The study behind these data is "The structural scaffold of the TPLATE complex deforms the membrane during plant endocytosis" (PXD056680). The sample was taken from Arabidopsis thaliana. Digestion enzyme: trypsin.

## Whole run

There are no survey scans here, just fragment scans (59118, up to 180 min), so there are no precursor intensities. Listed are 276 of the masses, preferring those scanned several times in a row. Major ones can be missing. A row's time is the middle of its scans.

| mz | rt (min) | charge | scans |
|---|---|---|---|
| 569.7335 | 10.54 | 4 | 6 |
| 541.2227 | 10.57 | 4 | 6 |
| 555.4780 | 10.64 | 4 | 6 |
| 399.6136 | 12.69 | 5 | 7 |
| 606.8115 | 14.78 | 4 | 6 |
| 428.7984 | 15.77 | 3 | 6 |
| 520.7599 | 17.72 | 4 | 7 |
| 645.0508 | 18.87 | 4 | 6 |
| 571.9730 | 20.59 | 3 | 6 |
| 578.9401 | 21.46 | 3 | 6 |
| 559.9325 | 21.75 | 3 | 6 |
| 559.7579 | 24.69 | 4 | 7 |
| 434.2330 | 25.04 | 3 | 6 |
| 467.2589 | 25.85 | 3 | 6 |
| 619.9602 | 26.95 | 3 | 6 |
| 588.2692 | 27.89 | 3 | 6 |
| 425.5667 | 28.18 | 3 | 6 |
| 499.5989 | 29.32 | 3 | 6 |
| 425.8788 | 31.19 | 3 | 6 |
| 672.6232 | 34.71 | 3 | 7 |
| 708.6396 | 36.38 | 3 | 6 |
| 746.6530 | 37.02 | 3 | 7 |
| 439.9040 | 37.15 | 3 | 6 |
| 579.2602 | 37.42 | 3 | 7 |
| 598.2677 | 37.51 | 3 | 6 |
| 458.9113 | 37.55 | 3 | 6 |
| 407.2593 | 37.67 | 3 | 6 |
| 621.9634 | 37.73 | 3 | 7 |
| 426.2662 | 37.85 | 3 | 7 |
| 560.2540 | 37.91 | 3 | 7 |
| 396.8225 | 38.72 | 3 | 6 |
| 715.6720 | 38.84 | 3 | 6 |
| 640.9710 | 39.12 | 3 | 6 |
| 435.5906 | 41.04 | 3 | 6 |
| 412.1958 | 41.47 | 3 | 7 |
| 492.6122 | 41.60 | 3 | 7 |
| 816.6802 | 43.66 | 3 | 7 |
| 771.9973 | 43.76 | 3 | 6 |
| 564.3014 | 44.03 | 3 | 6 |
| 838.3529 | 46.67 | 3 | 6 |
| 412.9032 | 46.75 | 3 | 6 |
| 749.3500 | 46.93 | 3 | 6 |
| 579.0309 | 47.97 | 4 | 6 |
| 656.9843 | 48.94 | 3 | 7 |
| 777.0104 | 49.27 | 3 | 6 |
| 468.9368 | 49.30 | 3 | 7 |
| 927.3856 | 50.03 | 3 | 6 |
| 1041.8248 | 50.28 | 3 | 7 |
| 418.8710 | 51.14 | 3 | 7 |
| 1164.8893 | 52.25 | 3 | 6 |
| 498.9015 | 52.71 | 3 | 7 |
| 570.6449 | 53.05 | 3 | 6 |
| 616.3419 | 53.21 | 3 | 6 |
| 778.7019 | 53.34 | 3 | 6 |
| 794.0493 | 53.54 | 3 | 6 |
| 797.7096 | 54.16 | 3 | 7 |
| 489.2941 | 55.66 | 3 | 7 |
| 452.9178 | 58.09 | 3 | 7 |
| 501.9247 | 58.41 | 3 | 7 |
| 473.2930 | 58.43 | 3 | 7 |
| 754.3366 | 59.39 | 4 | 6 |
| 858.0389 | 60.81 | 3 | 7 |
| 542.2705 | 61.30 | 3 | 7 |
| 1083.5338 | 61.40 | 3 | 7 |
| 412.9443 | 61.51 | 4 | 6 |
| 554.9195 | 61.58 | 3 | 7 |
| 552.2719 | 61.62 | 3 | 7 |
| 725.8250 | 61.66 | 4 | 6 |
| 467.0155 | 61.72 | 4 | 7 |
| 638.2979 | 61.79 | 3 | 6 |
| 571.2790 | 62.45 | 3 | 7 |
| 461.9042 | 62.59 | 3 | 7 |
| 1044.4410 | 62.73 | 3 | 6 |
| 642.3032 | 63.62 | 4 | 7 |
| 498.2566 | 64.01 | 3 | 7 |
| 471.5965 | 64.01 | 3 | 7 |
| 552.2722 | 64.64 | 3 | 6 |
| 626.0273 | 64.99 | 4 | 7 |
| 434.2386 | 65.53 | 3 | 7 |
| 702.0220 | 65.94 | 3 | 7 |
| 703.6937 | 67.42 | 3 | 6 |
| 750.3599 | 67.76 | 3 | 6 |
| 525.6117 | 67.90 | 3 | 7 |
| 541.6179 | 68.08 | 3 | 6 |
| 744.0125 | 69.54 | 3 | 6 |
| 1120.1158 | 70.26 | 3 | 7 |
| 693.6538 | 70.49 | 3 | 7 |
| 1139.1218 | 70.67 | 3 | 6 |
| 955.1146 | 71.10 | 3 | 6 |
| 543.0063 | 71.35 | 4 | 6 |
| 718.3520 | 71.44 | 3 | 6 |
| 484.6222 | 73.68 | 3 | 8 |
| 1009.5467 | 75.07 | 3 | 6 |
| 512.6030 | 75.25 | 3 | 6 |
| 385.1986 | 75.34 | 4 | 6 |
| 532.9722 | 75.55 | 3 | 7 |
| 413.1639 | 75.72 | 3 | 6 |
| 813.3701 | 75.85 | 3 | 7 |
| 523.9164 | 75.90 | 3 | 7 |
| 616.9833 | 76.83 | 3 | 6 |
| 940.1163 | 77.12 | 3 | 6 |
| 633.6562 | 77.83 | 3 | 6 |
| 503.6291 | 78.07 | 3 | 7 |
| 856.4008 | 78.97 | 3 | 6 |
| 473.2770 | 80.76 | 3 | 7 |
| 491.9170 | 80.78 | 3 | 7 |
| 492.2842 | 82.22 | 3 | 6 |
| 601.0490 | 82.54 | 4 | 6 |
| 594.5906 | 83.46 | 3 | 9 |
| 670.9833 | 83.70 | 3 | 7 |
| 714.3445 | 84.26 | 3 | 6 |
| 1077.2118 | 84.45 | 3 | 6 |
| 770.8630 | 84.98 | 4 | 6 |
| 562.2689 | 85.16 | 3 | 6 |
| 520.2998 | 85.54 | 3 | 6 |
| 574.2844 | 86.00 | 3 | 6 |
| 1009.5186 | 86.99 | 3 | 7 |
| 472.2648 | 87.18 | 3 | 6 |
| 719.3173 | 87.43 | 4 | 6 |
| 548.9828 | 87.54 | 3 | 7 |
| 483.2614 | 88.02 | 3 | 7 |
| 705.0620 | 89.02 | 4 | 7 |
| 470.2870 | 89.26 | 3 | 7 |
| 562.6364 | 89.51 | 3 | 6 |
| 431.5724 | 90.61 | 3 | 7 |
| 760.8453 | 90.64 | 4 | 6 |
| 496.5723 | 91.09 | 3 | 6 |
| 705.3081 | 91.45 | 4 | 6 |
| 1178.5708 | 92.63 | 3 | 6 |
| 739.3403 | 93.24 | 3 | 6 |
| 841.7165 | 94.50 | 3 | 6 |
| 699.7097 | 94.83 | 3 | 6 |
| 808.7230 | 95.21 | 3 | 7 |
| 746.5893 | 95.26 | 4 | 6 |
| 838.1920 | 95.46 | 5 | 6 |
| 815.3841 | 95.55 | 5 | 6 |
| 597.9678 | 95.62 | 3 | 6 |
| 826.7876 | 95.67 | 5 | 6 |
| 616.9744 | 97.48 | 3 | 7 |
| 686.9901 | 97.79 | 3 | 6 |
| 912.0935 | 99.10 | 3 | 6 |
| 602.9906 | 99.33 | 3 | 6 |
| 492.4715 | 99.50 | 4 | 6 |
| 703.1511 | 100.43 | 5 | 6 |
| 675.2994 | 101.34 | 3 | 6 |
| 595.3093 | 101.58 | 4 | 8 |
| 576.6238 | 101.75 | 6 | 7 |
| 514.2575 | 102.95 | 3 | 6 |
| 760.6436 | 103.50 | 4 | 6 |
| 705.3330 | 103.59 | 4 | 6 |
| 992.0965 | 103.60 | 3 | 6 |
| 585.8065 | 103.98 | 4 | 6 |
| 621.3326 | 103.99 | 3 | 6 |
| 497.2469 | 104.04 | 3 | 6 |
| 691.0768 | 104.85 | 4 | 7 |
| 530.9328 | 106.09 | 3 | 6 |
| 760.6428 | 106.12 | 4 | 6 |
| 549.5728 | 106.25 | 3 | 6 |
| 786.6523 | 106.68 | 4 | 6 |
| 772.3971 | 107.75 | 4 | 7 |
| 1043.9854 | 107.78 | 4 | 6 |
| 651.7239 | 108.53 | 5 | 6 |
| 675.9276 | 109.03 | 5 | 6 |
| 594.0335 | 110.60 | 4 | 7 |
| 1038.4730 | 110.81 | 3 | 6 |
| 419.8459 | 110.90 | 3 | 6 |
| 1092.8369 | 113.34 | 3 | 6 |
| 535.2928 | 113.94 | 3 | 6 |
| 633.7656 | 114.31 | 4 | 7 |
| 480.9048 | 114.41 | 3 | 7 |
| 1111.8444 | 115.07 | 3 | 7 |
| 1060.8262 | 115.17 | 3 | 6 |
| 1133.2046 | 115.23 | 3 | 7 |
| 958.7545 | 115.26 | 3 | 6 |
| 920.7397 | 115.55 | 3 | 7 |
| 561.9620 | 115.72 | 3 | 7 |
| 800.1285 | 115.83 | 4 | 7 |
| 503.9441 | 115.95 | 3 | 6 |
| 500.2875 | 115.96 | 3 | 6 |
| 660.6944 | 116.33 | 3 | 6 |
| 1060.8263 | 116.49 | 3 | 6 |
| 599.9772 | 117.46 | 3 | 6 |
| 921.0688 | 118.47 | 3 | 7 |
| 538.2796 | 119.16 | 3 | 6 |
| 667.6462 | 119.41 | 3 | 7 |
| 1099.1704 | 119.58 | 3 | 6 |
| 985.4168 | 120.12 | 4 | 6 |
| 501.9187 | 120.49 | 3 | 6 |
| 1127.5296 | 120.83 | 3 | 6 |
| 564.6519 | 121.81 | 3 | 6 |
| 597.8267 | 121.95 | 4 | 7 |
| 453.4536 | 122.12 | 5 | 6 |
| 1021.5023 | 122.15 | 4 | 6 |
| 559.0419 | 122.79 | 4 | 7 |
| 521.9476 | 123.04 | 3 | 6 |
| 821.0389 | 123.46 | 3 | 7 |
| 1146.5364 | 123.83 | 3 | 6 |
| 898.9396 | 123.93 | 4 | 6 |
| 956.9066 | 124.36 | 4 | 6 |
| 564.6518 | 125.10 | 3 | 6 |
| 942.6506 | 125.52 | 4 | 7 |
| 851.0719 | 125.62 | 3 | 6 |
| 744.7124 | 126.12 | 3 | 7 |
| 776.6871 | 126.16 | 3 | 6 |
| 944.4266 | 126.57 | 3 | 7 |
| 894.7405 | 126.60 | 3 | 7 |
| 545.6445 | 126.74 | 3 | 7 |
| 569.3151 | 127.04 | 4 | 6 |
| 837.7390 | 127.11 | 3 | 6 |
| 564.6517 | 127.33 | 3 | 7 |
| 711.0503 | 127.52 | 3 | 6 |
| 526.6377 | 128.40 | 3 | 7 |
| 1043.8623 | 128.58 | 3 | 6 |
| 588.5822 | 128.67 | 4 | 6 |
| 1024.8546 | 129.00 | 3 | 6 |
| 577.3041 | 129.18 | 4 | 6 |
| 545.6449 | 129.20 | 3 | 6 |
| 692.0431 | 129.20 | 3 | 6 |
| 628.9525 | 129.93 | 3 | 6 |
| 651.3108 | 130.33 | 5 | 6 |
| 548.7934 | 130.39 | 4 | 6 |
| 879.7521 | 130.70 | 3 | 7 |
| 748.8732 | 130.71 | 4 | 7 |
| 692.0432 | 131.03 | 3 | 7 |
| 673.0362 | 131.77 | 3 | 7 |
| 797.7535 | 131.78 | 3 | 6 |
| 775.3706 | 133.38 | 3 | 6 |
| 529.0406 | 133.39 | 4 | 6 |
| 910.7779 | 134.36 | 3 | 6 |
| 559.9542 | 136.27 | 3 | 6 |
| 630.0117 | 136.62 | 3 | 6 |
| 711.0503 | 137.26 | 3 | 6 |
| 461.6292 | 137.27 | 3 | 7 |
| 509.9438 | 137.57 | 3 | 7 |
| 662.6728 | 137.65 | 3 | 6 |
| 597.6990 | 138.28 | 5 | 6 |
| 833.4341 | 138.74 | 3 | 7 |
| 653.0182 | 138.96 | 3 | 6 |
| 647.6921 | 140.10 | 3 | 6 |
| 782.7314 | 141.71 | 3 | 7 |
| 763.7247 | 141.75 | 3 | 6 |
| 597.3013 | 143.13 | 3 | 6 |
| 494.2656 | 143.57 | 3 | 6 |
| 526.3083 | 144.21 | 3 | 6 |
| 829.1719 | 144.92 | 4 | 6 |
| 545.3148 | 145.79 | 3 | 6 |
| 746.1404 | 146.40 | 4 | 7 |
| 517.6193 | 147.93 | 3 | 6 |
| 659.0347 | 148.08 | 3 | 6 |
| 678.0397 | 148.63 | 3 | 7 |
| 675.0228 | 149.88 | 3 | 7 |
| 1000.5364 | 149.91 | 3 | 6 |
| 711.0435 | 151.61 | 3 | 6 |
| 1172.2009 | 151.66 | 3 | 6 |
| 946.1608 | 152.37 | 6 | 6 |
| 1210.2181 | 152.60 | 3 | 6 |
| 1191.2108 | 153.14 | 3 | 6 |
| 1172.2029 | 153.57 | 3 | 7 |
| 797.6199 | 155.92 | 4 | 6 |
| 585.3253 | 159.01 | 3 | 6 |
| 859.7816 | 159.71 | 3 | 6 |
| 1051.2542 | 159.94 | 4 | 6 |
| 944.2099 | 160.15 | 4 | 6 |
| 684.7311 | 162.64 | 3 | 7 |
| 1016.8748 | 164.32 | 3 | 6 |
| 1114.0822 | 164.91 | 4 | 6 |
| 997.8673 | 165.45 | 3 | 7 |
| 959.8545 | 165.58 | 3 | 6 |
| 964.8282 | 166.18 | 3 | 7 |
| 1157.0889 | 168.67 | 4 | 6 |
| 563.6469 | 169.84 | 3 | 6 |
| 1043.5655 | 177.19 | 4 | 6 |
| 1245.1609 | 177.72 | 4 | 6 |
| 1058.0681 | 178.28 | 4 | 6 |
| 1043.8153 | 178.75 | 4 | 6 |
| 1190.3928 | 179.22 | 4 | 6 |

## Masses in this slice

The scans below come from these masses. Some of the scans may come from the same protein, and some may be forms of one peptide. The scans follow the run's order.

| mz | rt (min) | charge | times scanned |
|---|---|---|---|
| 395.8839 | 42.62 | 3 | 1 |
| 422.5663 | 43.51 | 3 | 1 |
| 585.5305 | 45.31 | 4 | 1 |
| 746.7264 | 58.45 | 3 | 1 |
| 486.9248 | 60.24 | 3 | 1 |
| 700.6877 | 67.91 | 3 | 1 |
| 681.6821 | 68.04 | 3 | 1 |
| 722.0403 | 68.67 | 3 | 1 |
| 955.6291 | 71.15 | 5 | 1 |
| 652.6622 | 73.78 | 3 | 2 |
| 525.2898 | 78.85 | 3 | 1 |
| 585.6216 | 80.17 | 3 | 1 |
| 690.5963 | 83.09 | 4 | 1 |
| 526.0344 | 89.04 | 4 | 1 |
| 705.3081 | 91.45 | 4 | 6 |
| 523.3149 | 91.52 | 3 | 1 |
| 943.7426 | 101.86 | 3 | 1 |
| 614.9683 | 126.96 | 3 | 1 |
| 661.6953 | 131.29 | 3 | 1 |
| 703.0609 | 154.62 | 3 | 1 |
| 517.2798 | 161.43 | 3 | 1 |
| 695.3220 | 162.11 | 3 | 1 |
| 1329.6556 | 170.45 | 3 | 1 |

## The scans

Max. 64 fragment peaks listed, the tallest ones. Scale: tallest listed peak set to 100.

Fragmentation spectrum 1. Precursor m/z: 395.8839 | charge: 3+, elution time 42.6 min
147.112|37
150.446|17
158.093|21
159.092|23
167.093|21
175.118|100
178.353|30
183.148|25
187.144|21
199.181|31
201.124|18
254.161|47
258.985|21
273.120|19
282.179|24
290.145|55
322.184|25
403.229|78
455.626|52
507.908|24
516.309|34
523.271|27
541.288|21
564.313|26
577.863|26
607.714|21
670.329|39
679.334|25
Ion assignments:
ion	m/z
y1	175.118
y2	290.145
y3	403.229
y4	516.309
b2	254.161
b4	541.288
b5	670.329
y1-NH3	158.093
y2-NH3	273.120
b4-H2O	523.271
imm(W)	159.092
Candidate: RPWTELIDR
Confidence: confident

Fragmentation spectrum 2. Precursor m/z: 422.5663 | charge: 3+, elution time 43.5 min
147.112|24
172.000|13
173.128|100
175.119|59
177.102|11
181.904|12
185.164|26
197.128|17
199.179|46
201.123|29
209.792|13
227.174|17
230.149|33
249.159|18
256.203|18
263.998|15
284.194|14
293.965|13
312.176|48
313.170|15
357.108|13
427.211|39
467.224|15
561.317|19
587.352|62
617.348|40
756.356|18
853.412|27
Ion assignments:
ion	m/z
y1	175.119
y2	312.176
y6	756.356
y7	853.412
b2	201.123
a2	173.128
internal VP	197.128
internal IL-CO	199.179
internal IL	227.174
Candidate: SILVPSLEDHR
Confidence: confident

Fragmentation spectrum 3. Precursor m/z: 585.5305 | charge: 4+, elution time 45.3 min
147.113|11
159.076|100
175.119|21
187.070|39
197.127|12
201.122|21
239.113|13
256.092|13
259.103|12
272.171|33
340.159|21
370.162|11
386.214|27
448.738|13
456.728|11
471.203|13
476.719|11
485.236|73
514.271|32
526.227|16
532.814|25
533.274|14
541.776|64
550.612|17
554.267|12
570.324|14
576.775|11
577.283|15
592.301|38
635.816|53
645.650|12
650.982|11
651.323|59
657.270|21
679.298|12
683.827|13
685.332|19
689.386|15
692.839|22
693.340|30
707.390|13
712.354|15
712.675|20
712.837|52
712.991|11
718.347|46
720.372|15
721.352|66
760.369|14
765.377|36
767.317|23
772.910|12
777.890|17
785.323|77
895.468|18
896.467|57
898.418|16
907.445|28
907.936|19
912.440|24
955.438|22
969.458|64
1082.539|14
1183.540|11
Ion assignments:
ion	m/z
y1	175.119
y2	272.171
y3	386.214
y4	514.271
y5	651.323
y6	765.377
y7	912.440
y7^2+	456.728
y8	969.458
y8^2+	485.236
y9	1082.539
y9^2+	541.776
y10^2+	592.301
y11^2+	635.816
y12^2+	692.839
y13^2+	721.352
y14^2+	777.890
y16^2+	907.445
y17^3+	650.982
y19^3+	718.347
b2	187.070
b5	526.227
b6	657.270
b7	785.323
b8	898.418
b9	955.438
y8-NH3^2+	476.719
y9-NH3^2+	533.274
y12-H2O^2+	683.827
y13-H2O^2+	712.354
y13-NH3^2+	712.837
b7-H2O	767.317
a2	159.076
internal TH	239.113
internal GNS	259.103
internal TTH	340.159
internal TTHM	471.203
y12^2+ isotope	693.340
Candidate: DATTHMQIGNSTLGFNHQNPR
Confidence: confident

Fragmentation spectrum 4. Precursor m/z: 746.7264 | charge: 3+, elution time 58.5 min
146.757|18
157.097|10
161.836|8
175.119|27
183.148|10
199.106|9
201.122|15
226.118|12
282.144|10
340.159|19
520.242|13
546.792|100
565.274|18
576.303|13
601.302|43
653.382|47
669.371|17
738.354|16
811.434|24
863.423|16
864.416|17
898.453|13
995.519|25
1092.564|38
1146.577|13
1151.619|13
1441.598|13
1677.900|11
Ion assignments:
ion	m/z
y1	175.119
y6	601.302
y8	811.434
y9	898.453
y10	995.519
y11	1092.564
y11^2+	546.792
b2	157.097
b11	1146.577
internal QP	226.118
internal PPS	282.144
internal PNQ	340.159
Candidate: VGIPNQPQPSQPPSPIPANGSR
Confidence: probable

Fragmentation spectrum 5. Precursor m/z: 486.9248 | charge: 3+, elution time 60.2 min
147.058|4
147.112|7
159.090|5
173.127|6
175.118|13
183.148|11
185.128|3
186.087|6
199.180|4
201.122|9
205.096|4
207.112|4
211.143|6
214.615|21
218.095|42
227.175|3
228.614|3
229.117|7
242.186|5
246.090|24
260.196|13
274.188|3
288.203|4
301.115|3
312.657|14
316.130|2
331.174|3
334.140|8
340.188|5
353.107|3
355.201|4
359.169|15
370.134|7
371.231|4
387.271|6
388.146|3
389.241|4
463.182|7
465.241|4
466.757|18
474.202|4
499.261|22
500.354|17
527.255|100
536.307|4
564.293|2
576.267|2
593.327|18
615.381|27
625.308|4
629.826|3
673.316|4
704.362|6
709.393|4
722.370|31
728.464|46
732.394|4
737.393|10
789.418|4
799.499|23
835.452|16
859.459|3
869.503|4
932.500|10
Ion assignments:
ion	m/z
y1	147.112
y2	260.196
y3	389.241
y4	536.307
y5	593.327
y6	722.370
y7	835.452
y8	932.500
y8^2+	466.757
b3	359.169
b4^2+	228.614
b5	527.255
b6^2+	312.657
b7	737.393
y2-H2O	242.186
y3-H2O	371.231
y6-H2O	704.362
a3	331.174
a5	499.261
a7	709.393
internal PL-CO	183.148
internal GF	205.096
internal PL	211.143
internal EGF-H2O	316.130
internal EGF	334.140
internal PLE	340.188
internal EGFE	463.182
internal PLEGFE	673.316
Candidate: DRSPAPLEGFEIK
Confidence: confident

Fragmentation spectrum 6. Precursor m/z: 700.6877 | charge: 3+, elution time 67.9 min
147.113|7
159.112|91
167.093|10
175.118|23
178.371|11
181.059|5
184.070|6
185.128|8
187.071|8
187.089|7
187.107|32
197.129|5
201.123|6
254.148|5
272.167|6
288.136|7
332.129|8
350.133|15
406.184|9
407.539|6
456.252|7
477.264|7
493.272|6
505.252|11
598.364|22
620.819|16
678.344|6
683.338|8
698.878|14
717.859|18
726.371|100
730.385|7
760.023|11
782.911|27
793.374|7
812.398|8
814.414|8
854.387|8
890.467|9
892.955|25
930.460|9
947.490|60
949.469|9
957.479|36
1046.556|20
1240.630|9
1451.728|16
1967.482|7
Ion assignments:
ion	m/z
y1	175.118
y5	598.364
y7	890.467
y8	947.490
y9	1046.556
y10	1240.630
y10^2+	620.819
y12	1451.728
y12^2+	726.371
y13^2+	782.911
y15^2+	892.955
y16^2+	957.479
b2	187.107
y8-NH3	930.460
y12-NH3^2+	717.859
a2	159.112
internal EG	187.071
internal PV	197.129
internal EGY	350.133
internal PNH[Carbamidomethyl]	406.184
internal PNH[Carbamidomethyl]V	505.252
Candidate: SVEGYIPNH[Carbamidomethyl]VGYEPVVQR
Confidence: probable

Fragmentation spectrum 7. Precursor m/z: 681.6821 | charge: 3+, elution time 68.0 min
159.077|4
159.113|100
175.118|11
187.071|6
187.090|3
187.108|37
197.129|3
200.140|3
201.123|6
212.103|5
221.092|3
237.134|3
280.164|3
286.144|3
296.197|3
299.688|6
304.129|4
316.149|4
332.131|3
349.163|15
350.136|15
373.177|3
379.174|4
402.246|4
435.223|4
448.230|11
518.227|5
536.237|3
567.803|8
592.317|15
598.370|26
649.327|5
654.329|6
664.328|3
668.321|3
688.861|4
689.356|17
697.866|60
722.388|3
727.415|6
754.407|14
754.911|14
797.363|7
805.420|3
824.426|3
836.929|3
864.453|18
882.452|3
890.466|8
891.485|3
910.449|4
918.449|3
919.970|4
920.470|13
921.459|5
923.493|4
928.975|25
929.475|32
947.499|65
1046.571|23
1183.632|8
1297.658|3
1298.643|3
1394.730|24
Compared with scan 6, this peptide measures about 57.02 Da lighter. Shared peaks include that scan's b2, y1, y5, y7, y8 and y9. Moved by the same mass, divided by the ion's charge: that scan's y10 to 1183.632, y10^2+ to 592.317, y12 to 1394.730, y12^2+ to 697.866, y13^2+ to 754.407.
Ion assignments:
ion	m/z
y1	175.118
y3	402.246
y5	598.370
y5^2+	299.688
y6	727.415
y7	890.466
y8	947.499
y9	1046.571
y10	1183.632
y10^2+	592.317
y11	1297.658
y12	1394.730
y12^2+	697.866
y13^2+	754.407
y15^2+	864.453
y16^2+	928.975
b2	187.108
b3	316.149
b4	373.177
b5	536.237
b6	649.327
y8-H2O	929.475
y12-H2O^2+	688.861
y12-NH3^2+	689.356
y16-H2O^2+	919.970
y16-NH3^2+	920.470
b5-H2O	518.227
a2	159.113
internal EG-CO	159.077
internal EG	187.071
internal PV	197.129
internal PN	212.103
internal GY	221.092
internal HV	237.134
internal VEG	286.144
internal PVV	296.197
internal PNH	349.163
internal EGY	350.136
internal PNHV	448.230
internal PNHVGY	668.321
y13^2+ isotope	754.911
Candidate: SVEGYIPNHVGYEPVVQR
Confidence: confident

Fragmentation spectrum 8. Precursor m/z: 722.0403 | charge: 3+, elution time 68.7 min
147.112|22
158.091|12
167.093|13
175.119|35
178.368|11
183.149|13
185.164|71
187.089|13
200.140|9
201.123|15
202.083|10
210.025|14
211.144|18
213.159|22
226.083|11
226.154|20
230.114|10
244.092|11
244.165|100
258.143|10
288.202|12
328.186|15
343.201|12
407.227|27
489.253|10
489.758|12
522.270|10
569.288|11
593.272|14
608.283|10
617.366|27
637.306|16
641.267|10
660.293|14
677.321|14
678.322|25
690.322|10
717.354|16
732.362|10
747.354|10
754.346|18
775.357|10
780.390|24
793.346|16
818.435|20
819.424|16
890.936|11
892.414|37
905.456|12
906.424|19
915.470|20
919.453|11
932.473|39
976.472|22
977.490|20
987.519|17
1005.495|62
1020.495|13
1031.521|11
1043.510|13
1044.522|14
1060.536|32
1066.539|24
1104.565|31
Ion assignments:
ion	m/z
y1	147.112
y2	244.165
y3	407.227
y5	617.366
y7	818.435
y8	932.473
y9	1060.536
y18^2+	976.472
b2	213.159
b3	328.186
b6	677.321
b9	892.414
b10	1005.495
b11	1104.565
b14^2+	717.354
y2-H2O	226.154
y9-NH3	1043.510
a2	185.164
internal PL-CO	183.149
internal NS	202.083
internal PL	211.144
y9-NH3 isotope	1044.522
Candidate: VLDPDHTGGLVQNSNPLYPK
Confidence: confident

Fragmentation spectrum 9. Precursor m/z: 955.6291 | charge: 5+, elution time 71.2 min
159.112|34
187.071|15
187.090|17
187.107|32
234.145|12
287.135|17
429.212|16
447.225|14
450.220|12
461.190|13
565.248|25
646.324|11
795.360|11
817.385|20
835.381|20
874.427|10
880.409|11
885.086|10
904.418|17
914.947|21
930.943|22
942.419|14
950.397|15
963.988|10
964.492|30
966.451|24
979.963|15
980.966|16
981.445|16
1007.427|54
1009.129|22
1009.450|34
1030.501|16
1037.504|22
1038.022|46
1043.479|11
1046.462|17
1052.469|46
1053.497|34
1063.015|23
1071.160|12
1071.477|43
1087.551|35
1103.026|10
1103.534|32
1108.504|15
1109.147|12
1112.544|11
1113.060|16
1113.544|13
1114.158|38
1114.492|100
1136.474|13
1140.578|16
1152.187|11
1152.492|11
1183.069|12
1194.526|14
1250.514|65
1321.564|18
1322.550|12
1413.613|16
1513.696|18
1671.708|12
Ion assignments: none
Candidate: no reliable match

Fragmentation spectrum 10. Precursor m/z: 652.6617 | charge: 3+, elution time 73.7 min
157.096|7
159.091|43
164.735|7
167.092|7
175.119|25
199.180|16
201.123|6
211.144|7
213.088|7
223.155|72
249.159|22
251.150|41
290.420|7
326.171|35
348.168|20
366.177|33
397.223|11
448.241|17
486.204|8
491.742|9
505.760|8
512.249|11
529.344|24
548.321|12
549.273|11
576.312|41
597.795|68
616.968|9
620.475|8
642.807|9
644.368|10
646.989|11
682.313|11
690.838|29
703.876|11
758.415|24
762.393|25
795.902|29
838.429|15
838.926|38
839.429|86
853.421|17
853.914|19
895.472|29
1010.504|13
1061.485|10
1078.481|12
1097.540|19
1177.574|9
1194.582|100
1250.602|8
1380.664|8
Ion assignments:
ion	m/z
y1	175.119
y4	529.344
y5	644.368
y6	758.415
y7	895.472
y7^2+	448.241
y8	1010.504
y8^2+	505.760
y9	1097.540
y9^2+	549.273
y10	1194.582
y10^2+	597.795
y11	1380.664
y11^2+	690.838
y13^2+	795.902
y14^2+	853.421
b2	251.150
b3	366.177
b5	576.312
b6	762.393
y10-NH3	1177.574
y11-NH3^2+	682.313
b3-H2O	348.168
a2	223.155
a5	548.321
parent-NH3^3+	646.989
internal PL	211.144
internal DP	213.088
internal IDP	326.171
internal PLW	397.223
internal DPLW	512.249
imm(W)	159.091
Candidate: HIDPLWPSDHNDQLLR
Confidence: confident

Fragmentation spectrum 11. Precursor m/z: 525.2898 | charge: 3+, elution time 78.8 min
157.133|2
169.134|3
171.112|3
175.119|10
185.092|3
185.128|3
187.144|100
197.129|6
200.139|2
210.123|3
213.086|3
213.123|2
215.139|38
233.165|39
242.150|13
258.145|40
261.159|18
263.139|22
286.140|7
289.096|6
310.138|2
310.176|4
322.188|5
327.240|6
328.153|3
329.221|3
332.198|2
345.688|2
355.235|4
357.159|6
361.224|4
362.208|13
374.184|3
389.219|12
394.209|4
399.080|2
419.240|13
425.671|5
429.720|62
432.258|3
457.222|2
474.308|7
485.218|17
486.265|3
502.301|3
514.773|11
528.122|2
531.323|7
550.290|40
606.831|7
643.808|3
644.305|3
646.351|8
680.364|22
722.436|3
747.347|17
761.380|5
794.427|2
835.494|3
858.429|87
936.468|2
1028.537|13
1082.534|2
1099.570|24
Ion assignments:
ion	m/z
y1	175.119
y3	432.258
y4	531.323
y5	646.351
y6	761.380
y7	858.429
y7^2+	429.720
y8^2+	486.265
y9	1028.537
y9^2+	514.773
y10	1099.570
y10^2+	550.290
y11^2+	606.831
y12^2+	680.364
b2	215.139
b3	362.208
b2-H2O	197.129
a2	187.144
internal IA-CO	157.133
internal GL	171.112
internal PD-CO	185.092
internal IA	185.128
internal PD	213.086
internal IF-CO	233.165
internal IAG	242.150
internal KE	258.145
internal IF	261.159
internal FIA	332.198
internal IAGL	355.235
internal FIAG	389.219
Candidate: TIFIAGLPDDVKER
Confidence: confident

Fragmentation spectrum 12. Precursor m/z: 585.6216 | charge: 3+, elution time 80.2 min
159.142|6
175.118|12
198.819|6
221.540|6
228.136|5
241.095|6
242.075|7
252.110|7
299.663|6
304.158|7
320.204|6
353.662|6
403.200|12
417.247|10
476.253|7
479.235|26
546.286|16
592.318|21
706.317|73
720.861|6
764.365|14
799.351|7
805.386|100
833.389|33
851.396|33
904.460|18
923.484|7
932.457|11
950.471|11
Ion assignments:
ion	m/z
y1	175.118
y2	304.158
y3	417.247
y4	546.286
y5	706.317
y5^2+	353.662
y6	805.386
y6^2+	403.200
y7	904.460
b2	252.110
b4	479.235
b5	592.318
b7	764.365
b8	851.396
b9	950.471
b8-H2O	833.389
b9-H2O	932.457
Candidate: HNLNIGDSVVC[Carbamidomethyl]ELER
Confidence: confident

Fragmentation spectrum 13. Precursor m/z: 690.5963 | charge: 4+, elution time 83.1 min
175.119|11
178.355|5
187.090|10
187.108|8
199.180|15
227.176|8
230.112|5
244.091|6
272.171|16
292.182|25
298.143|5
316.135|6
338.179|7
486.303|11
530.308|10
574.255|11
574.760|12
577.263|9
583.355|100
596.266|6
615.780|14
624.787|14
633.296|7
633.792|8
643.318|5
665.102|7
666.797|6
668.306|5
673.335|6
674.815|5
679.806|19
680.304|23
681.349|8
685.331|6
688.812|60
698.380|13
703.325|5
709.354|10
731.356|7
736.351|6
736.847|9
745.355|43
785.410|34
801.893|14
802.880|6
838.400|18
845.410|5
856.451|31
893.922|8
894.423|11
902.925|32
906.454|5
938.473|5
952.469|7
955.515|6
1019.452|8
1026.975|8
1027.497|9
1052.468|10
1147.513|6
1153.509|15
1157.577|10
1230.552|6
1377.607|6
Ion assignments:
ion	m/z
y1	175.119
y2	272.171
y4	486.303
y5	583.355
y5^2+	292.182
y6	698.380
y7	785.410
y8	856.451
y9	955.515
y11	1157.577
b2	244.091
b9	1019.452
b10	1147.513
b10^2+	574.255
b11^2+	624.787
b12^2+	688.812
b13^2+	745.355
b14^2+	801.893
b15^2+	845.410
b16^2+	902.925
b17^2+	952.469
y6-NH3	681.349
b11-H2O	1230.552
b11-H2O^2+	615.780
b12-H2O^2+	679.806
b12-NH3^2+	680.304
b13-H2O^2+	736.351
b13-NH3^2+	736.847
b16-H2O^2+	893.922
b16-NH3^2+	894.423
internal SV	187.108
internal IL-CO	199.180
internal IL	227.176
internal QT	230.112
b10^2+ isotope	574.760
Candidate: NEVHHSVSEQTQILSDVASDPTLPR
Confidence: confident

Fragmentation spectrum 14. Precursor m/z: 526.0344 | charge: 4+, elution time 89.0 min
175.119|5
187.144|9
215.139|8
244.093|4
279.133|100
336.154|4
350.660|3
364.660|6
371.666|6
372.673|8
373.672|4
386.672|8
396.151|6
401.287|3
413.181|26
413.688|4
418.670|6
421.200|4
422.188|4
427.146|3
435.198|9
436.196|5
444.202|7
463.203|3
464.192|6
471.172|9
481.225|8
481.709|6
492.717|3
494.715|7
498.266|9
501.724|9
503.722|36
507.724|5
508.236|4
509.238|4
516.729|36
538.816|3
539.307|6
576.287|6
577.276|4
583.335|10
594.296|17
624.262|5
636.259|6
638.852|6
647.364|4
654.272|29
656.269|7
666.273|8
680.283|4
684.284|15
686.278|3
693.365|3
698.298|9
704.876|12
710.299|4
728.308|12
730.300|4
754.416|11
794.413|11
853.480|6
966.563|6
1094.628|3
Ion assignments:
ion	m/z
y1	175.119
y3	401.287
y6	754.416
y7	853.480
y8	966.563
y9	1094.628
y10^2+	583.335
y11^2+	647.364
y12^2+	704.876
b6	594.296
b7	693.365
y9-H2O^2+	538.816
y9-NH3^2+	539.307
y11-NH3^2+	638.852
b5-H2O	463.203
b5-NH3	464.192
b6-H2O	576.287
b6-NH3	577.276
Candidate: QHSGALVDQAQLVSHELIR
Confidence: confident

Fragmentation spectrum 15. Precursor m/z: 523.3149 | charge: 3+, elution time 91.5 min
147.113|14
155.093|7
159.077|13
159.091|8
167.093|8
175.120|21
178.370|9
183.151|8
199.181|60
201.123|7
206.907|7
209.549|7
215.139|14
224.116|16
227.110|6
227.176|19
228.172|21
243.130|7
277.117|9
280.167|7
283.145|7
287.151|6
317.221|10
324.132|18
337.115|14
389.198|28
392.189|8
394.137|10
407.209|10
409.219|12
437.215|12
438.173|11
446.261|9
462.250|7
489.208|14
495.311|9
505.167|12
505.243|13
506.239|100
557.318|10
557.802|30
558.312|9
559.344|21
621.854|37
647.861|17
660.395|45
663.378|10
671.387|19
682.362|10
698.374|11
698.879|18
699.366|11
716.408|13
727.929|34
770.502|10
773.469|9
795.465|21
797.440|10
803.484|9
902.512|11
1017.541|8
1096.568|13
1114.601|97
Ion assignments:
ion	m/z
y1	147.113
y3	317.221
y4	446.261
y5	559.344
y6	660.395
y7	773.469
y8	902.512
y9	1017.541
y10	1114.601
y10^2+	557.802
y11^2+	621.854
y12^2+	671.387
y13^2+	727.929
b2	227.176
b7	795.465
a2	199.181
internal LT	215.139
internal VK	228.172
Candidate: ILVKPDELTLEGIK
Confidence: confident

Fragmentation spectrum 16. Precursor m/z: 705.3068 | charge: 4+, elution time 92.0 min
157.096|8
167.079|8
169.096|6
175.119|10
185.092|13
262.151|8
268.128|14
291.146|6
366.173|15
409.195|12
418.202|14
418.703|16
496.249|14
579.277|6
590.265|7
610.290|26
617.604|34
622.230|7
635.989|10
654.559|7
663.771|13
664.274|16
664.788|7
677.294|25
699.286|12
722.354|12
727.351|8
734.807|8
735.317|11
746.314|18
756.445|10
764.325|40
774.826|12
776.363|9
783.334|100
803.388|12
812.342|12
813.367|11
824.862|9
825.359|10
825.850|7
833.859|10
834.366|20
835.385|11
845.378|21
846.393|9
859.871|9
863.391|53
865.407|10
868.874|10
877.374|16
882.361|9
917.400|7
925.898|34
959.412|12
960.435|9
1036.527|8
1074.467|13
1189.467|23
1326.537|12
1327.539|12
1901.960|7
Ion assignments: none
Candidate: no confident match

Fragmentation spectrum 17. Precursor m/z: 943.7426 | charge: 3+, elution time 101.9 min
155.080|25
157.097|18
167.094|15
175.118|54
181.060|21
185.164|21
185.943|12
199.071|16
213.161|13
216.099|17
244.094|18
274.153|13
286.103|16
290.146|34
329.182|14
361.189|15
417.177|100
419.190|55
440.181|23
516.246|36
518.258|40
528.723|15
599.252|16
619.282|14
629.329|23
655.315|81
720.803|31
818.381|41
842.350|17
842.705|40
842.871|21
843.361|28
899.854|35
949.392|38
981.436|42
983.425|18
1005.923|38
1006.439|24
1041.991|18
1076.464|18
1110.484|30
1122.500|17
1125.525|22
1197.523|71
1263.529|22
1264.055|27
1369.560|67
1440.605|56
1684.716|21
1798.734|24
Ion assignments:
ion	m/z
y1	175.118
y2	290.146
y3	419.190
y4	518.258
y5	655.315
y6	818.381
y7	981.436
y8	1110.484
y9	1197.523
y9^2+	599.252
y11	1369.560
y12	1440.605
y12^2+	720.803
y14^2+	842.350
y15	1798.734
y15^2+	899.854
y16^2+	949.392
y17^2+	1005.923
y22^3+	842.705
b2-H2O	199.071
b3-H2O	286.103
b5-H2O	440.181
internal PG	155.080
internal VL-CO	185.164
internal VL	213.161
internal NE-CO	216.099
internal NE	244.094
internal PGFD	417.177
internal PGFDV	516.246
internal PGFDVL	629.329
Candidate: ESSPGFDVLVDNEAGDSEYYHVEDR
Confidence: confident

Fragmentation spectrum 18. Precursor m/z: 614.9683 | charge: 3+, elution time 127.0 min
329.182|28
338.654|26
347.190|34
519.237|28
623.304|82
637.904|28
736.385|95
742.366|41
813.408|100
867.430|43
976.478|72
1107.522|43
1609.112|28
Ion assignments:
ion	m/z
y3	347.190
y5	623.304
y6	736.385
y7	867.430
b6	742.366
b7	813.408
b8	976.478
b9	1107.522
y3-H2O	329.182
Candidate: IDRLDEAYMLFEEAK
Confidence: probable

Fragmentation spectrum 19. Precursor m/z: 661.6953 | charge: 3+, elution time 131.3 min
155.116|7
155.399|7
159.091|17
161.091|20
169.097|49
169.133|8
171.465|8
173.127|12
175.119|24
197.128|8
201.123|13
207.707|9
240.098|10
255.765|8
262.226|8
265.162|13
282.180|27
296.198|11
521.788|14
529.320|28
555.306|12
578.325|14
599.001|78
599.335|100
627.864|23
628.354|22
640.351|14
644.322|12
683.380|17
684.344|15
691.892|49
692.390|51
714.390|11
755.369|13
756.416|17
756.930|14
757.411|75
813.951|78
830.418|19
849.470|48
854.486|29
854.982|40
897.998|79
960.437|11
Ion assignments:
ion	m/z
y1	175.119
y4	529.320
y4^2+	265.162
y9^2+	521.788
y10^2+	578.325
y11^2+	627.864
y12^2+	691.892
y13^2+	757.411
y14^2+	813.951
y15^2+	849.470
y16^2+	897.998
y16^3+	599.001
y12-NH3^2+	683.380
a2	161.091
internal PA	169.097
internal PAL	282.180
internal PALMQV	640.351
y16^3+ isotope	599.335
y12^2+ isotope	692.390
Candidate: TSPALMQVLGIEVDTRPR
Confidence: confident

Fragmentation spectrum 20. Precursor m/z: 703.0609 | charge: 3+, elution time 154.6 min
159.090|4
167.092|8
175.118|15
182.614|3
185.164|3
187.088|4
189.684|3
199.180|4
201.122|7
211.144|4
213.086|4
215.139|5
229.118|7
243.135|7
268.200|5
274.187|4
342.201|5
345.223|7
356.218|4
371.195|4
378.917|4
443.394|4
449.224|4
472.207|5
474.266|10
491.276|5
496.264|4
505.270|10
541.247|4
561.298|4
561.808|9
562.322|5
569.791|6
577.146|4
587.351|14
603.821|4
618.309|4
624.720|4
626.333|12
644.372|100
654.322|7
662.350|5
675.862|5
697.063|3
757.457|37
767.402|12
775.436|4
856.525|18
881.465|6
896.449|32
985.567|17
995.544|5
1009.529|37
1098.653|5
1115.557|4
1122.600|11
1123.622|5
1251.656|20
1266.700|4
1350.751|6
Ion assignments:
ion	m/z
y1	175.118
y2	274.187
y3	345.223
y4	474.266
y5	587.351
y6	644.372
y7	757.457
y8	856.525
y9	985.567
y10	1098.653
b6	654.322
b7	767.402
b8	896.449
b9	1009.529
b9^2+	505.270
b10	1122.600
b10^2+	561.808
b11	1251.656
b11^2+	626.333
b12^2+	675.862
b9-H2O^2+	496.264
parent-H2O^3+	697.063
internal EV-CO	201.122
internal IE-CO	215.139
internal EV	229.118
internal IE	243.135
internal IEV	342.201
internal LIE	356.218
internal GIEA	371.195
Candidate: TTSNHLIEIIEVLGIEAVR
Confidence: confident

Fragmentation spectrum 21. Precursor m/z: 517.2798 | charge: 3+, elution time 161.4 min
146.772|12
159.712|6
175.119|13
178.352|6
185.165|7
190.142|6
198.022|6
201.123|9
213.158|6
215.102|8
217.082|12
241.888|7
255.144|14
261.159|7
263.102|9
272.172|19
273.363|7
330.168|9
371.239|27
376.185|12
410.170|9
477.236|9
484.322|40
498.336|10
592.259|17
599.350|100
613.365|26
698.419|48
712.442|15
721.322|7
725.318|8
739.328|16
Ion assignments:
ion	m/z
y1	175.119
y2	272.172
y3	371.239
y4	484.322
y5	599.350
y6	698.419
b2	217.082
b3	330.168
b4	477.236
b5	592.259
b6	739.328
y2-NH3	255.144
b6-H2O	721.322
internal LV-CO	185.165
internal LV	213.158
internal VD	215.102
internal IF	261.159
internal FD	263.102
internal DIF	376.185
internal FDF	410.170
Candidate: TDIFDFLVDIVPR
Confidence: confident

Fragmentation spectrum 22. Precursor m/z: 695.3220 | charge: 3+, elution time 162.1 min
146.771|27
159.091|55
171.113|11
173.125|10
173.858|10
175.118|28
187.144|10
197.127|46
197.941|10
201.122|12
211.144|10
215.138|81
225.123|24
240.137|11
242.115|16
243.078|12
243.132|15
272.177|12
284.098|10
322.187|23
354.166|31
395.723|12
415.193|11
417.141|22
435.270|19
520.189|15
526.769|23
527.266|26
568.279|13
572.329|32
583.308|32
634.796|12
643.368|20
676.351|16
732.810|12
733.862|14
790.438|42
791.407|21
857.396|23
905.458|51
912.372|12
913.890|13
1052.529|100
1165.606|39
Ion assignments:
ion	m/z
y1	175.118
y2	322.187
y3	435.270
y4	572.329
y5	643.368
y6	790.438
y6^2+	395.723
y7	905.458
y8	1052.529
y8^2+	526.769
y9	1165.606
y9^2+	583.308
y10^2+	676.351
y11^2+	733.862
b2	243.132
b2-H2O	225.123
b3-H2O	354.166
a2	215.138
internal DDW	417.141
imm(W)	159.091
y8^2+ isotope	527.266
Candidate: ELEMDDWLFDFAHLFR
Confidence: confident

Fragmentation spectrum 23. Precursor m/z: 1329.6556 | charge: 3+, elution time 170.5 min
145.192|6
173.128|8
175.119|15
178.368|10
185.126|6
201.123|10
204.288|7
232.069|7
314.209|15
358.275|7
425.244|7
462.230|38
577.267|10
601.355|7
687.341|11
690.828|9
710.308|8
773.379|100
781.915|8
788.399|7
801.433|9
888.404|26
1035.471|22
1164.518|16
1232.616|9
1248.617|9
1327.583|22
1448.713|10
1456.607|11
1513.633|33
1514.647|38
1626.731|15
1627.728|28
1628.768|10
Ion assignments:
ion	m/z
y1	175.119
y4	462.230
y7	773.379
y8	888.404
y9	1035.471
y10	1164.518
y11	1327.583
y12	1456.607
y13	1513.633
y14	1626.731
b2	201.123
b3	314.209
b6	601.355
b8	801.433
b14	1448.713
a2	173.128
internal AL	185.126
y13 isotope	1514.647
y14 isotope	1627.728
Candidate: SLLSSIEAGNYLEALASEATNLILGEYEFDPVDSAER
Confidence: probable

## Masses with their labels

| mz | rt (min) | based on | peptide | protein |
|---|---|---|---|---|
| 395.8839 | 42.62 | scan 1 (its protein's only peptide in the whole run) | RPWTELIDR | PRA1B1 (rests on one peptide) |
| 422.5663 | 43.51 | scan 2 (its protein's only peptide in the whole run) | SILVPSLEDHR | APC1 (rests on one peptide) |
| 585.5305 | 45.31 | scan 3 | DATTHMQIGNSTLGFNHQNPR | GYF domain-containing protein (F4I983) |
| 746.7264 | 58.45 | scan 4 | VGIPNQPQPSQPPSPIPANGSR | Similarity to transcription regulator (Q9FK48) |
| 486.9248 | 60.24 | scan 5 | DRSPAPLEGFEIK | SWP73A |
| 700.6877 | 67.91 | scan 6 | SVEGYIPNH[Carbamidomethyl]VGYEPVVQR | At2g02160 |
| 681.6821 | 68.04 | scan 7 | SVEGYIPNHVGYEPVVQR | At2g02160 |
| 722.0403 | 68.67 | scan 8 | VLDPDHTGGLVQNSNPLYPK | SWP73A |
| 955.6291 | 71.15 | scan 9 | unknown | - |
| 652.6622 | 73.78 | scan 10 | HIDPLWPSDHNDQLLR | GYF domain-containing protein (F4I983) |
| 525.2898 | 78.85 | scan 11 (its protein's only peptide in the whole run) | TIFIAGLPDDVKER | hypothetical protein (A0A7G2EMB4) (rests on one peptide) |
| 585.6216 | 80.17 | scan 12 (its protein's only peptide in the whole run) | HNLNIGDSVVC[Carbamidomethyl]ELER | At5g25475 (rests on one peptide) |
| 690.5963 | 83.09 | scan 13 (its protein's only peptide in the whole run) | NEVHHSVSEQTQILSDVASDPTLPR | NRPB9B (rests on one peptide) |
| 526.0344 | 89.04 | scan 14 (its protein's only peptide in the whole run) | QHSGALVDQAQLVSHELIR | TOR (rests on one peptide) |
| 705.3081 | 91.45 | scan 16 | unknown | - |
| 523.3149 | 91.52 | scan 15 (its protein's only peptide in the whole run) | ILVKPDELTLEGIK | RH34 (rests on one peptide) |
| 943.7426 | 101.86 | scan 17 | ESSPGFDVLVDNEAGDSEYYHVEDR | At2g02160 |
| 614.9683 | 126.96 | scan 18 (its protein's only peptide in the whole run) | IDRLDEAYMLFEEAK | At3g06920 (rests on one peptide) |
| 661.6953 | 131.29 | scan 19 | TSPALMQVLGIEVDTRPR | SWP73A |
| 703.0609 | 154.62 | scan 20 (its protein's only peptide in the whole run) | TTSNHLIEIIEVLGIEAVR | NRPB1 (rests on one peptide) |
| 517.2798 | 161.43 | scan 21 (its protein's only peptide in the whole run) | TDIFDFLVDIVPR | NFYC9 (or a close relative) (rests on one peptide) |
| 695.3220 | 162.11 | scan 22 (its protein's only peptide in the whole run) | ELEMDDWLFDFAHLFR | CLMP1 (rests on one peptide) |
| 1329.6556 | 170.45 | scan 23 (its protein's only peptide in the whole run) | SLLSSIEAGNYLEALASEATNLILGEYEFDPVDSAER | MJG14.18 (rests on one peptide) |

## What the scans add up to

- Scans 3 and 10: 2 peptides of GYF domain-containing protein (At1g24300, F4I983). These scans cover residues 982-997 and 1084-1104 of its 1495 residues.
- Scans 5, 8 and 19: 3 peptides of At3g01890 (SWP73A, Q147F4). These scans cover residues 169-188, 216-228 and 252-269 of its 458 residues.
- Scans 6, 7 and 17: 2 peptides of Zinc finger CCCH domain-containing protein 17 (At2g02160, Q9ZUM0). These scans cover residues 206-223 and 264-288 of its 669 residues.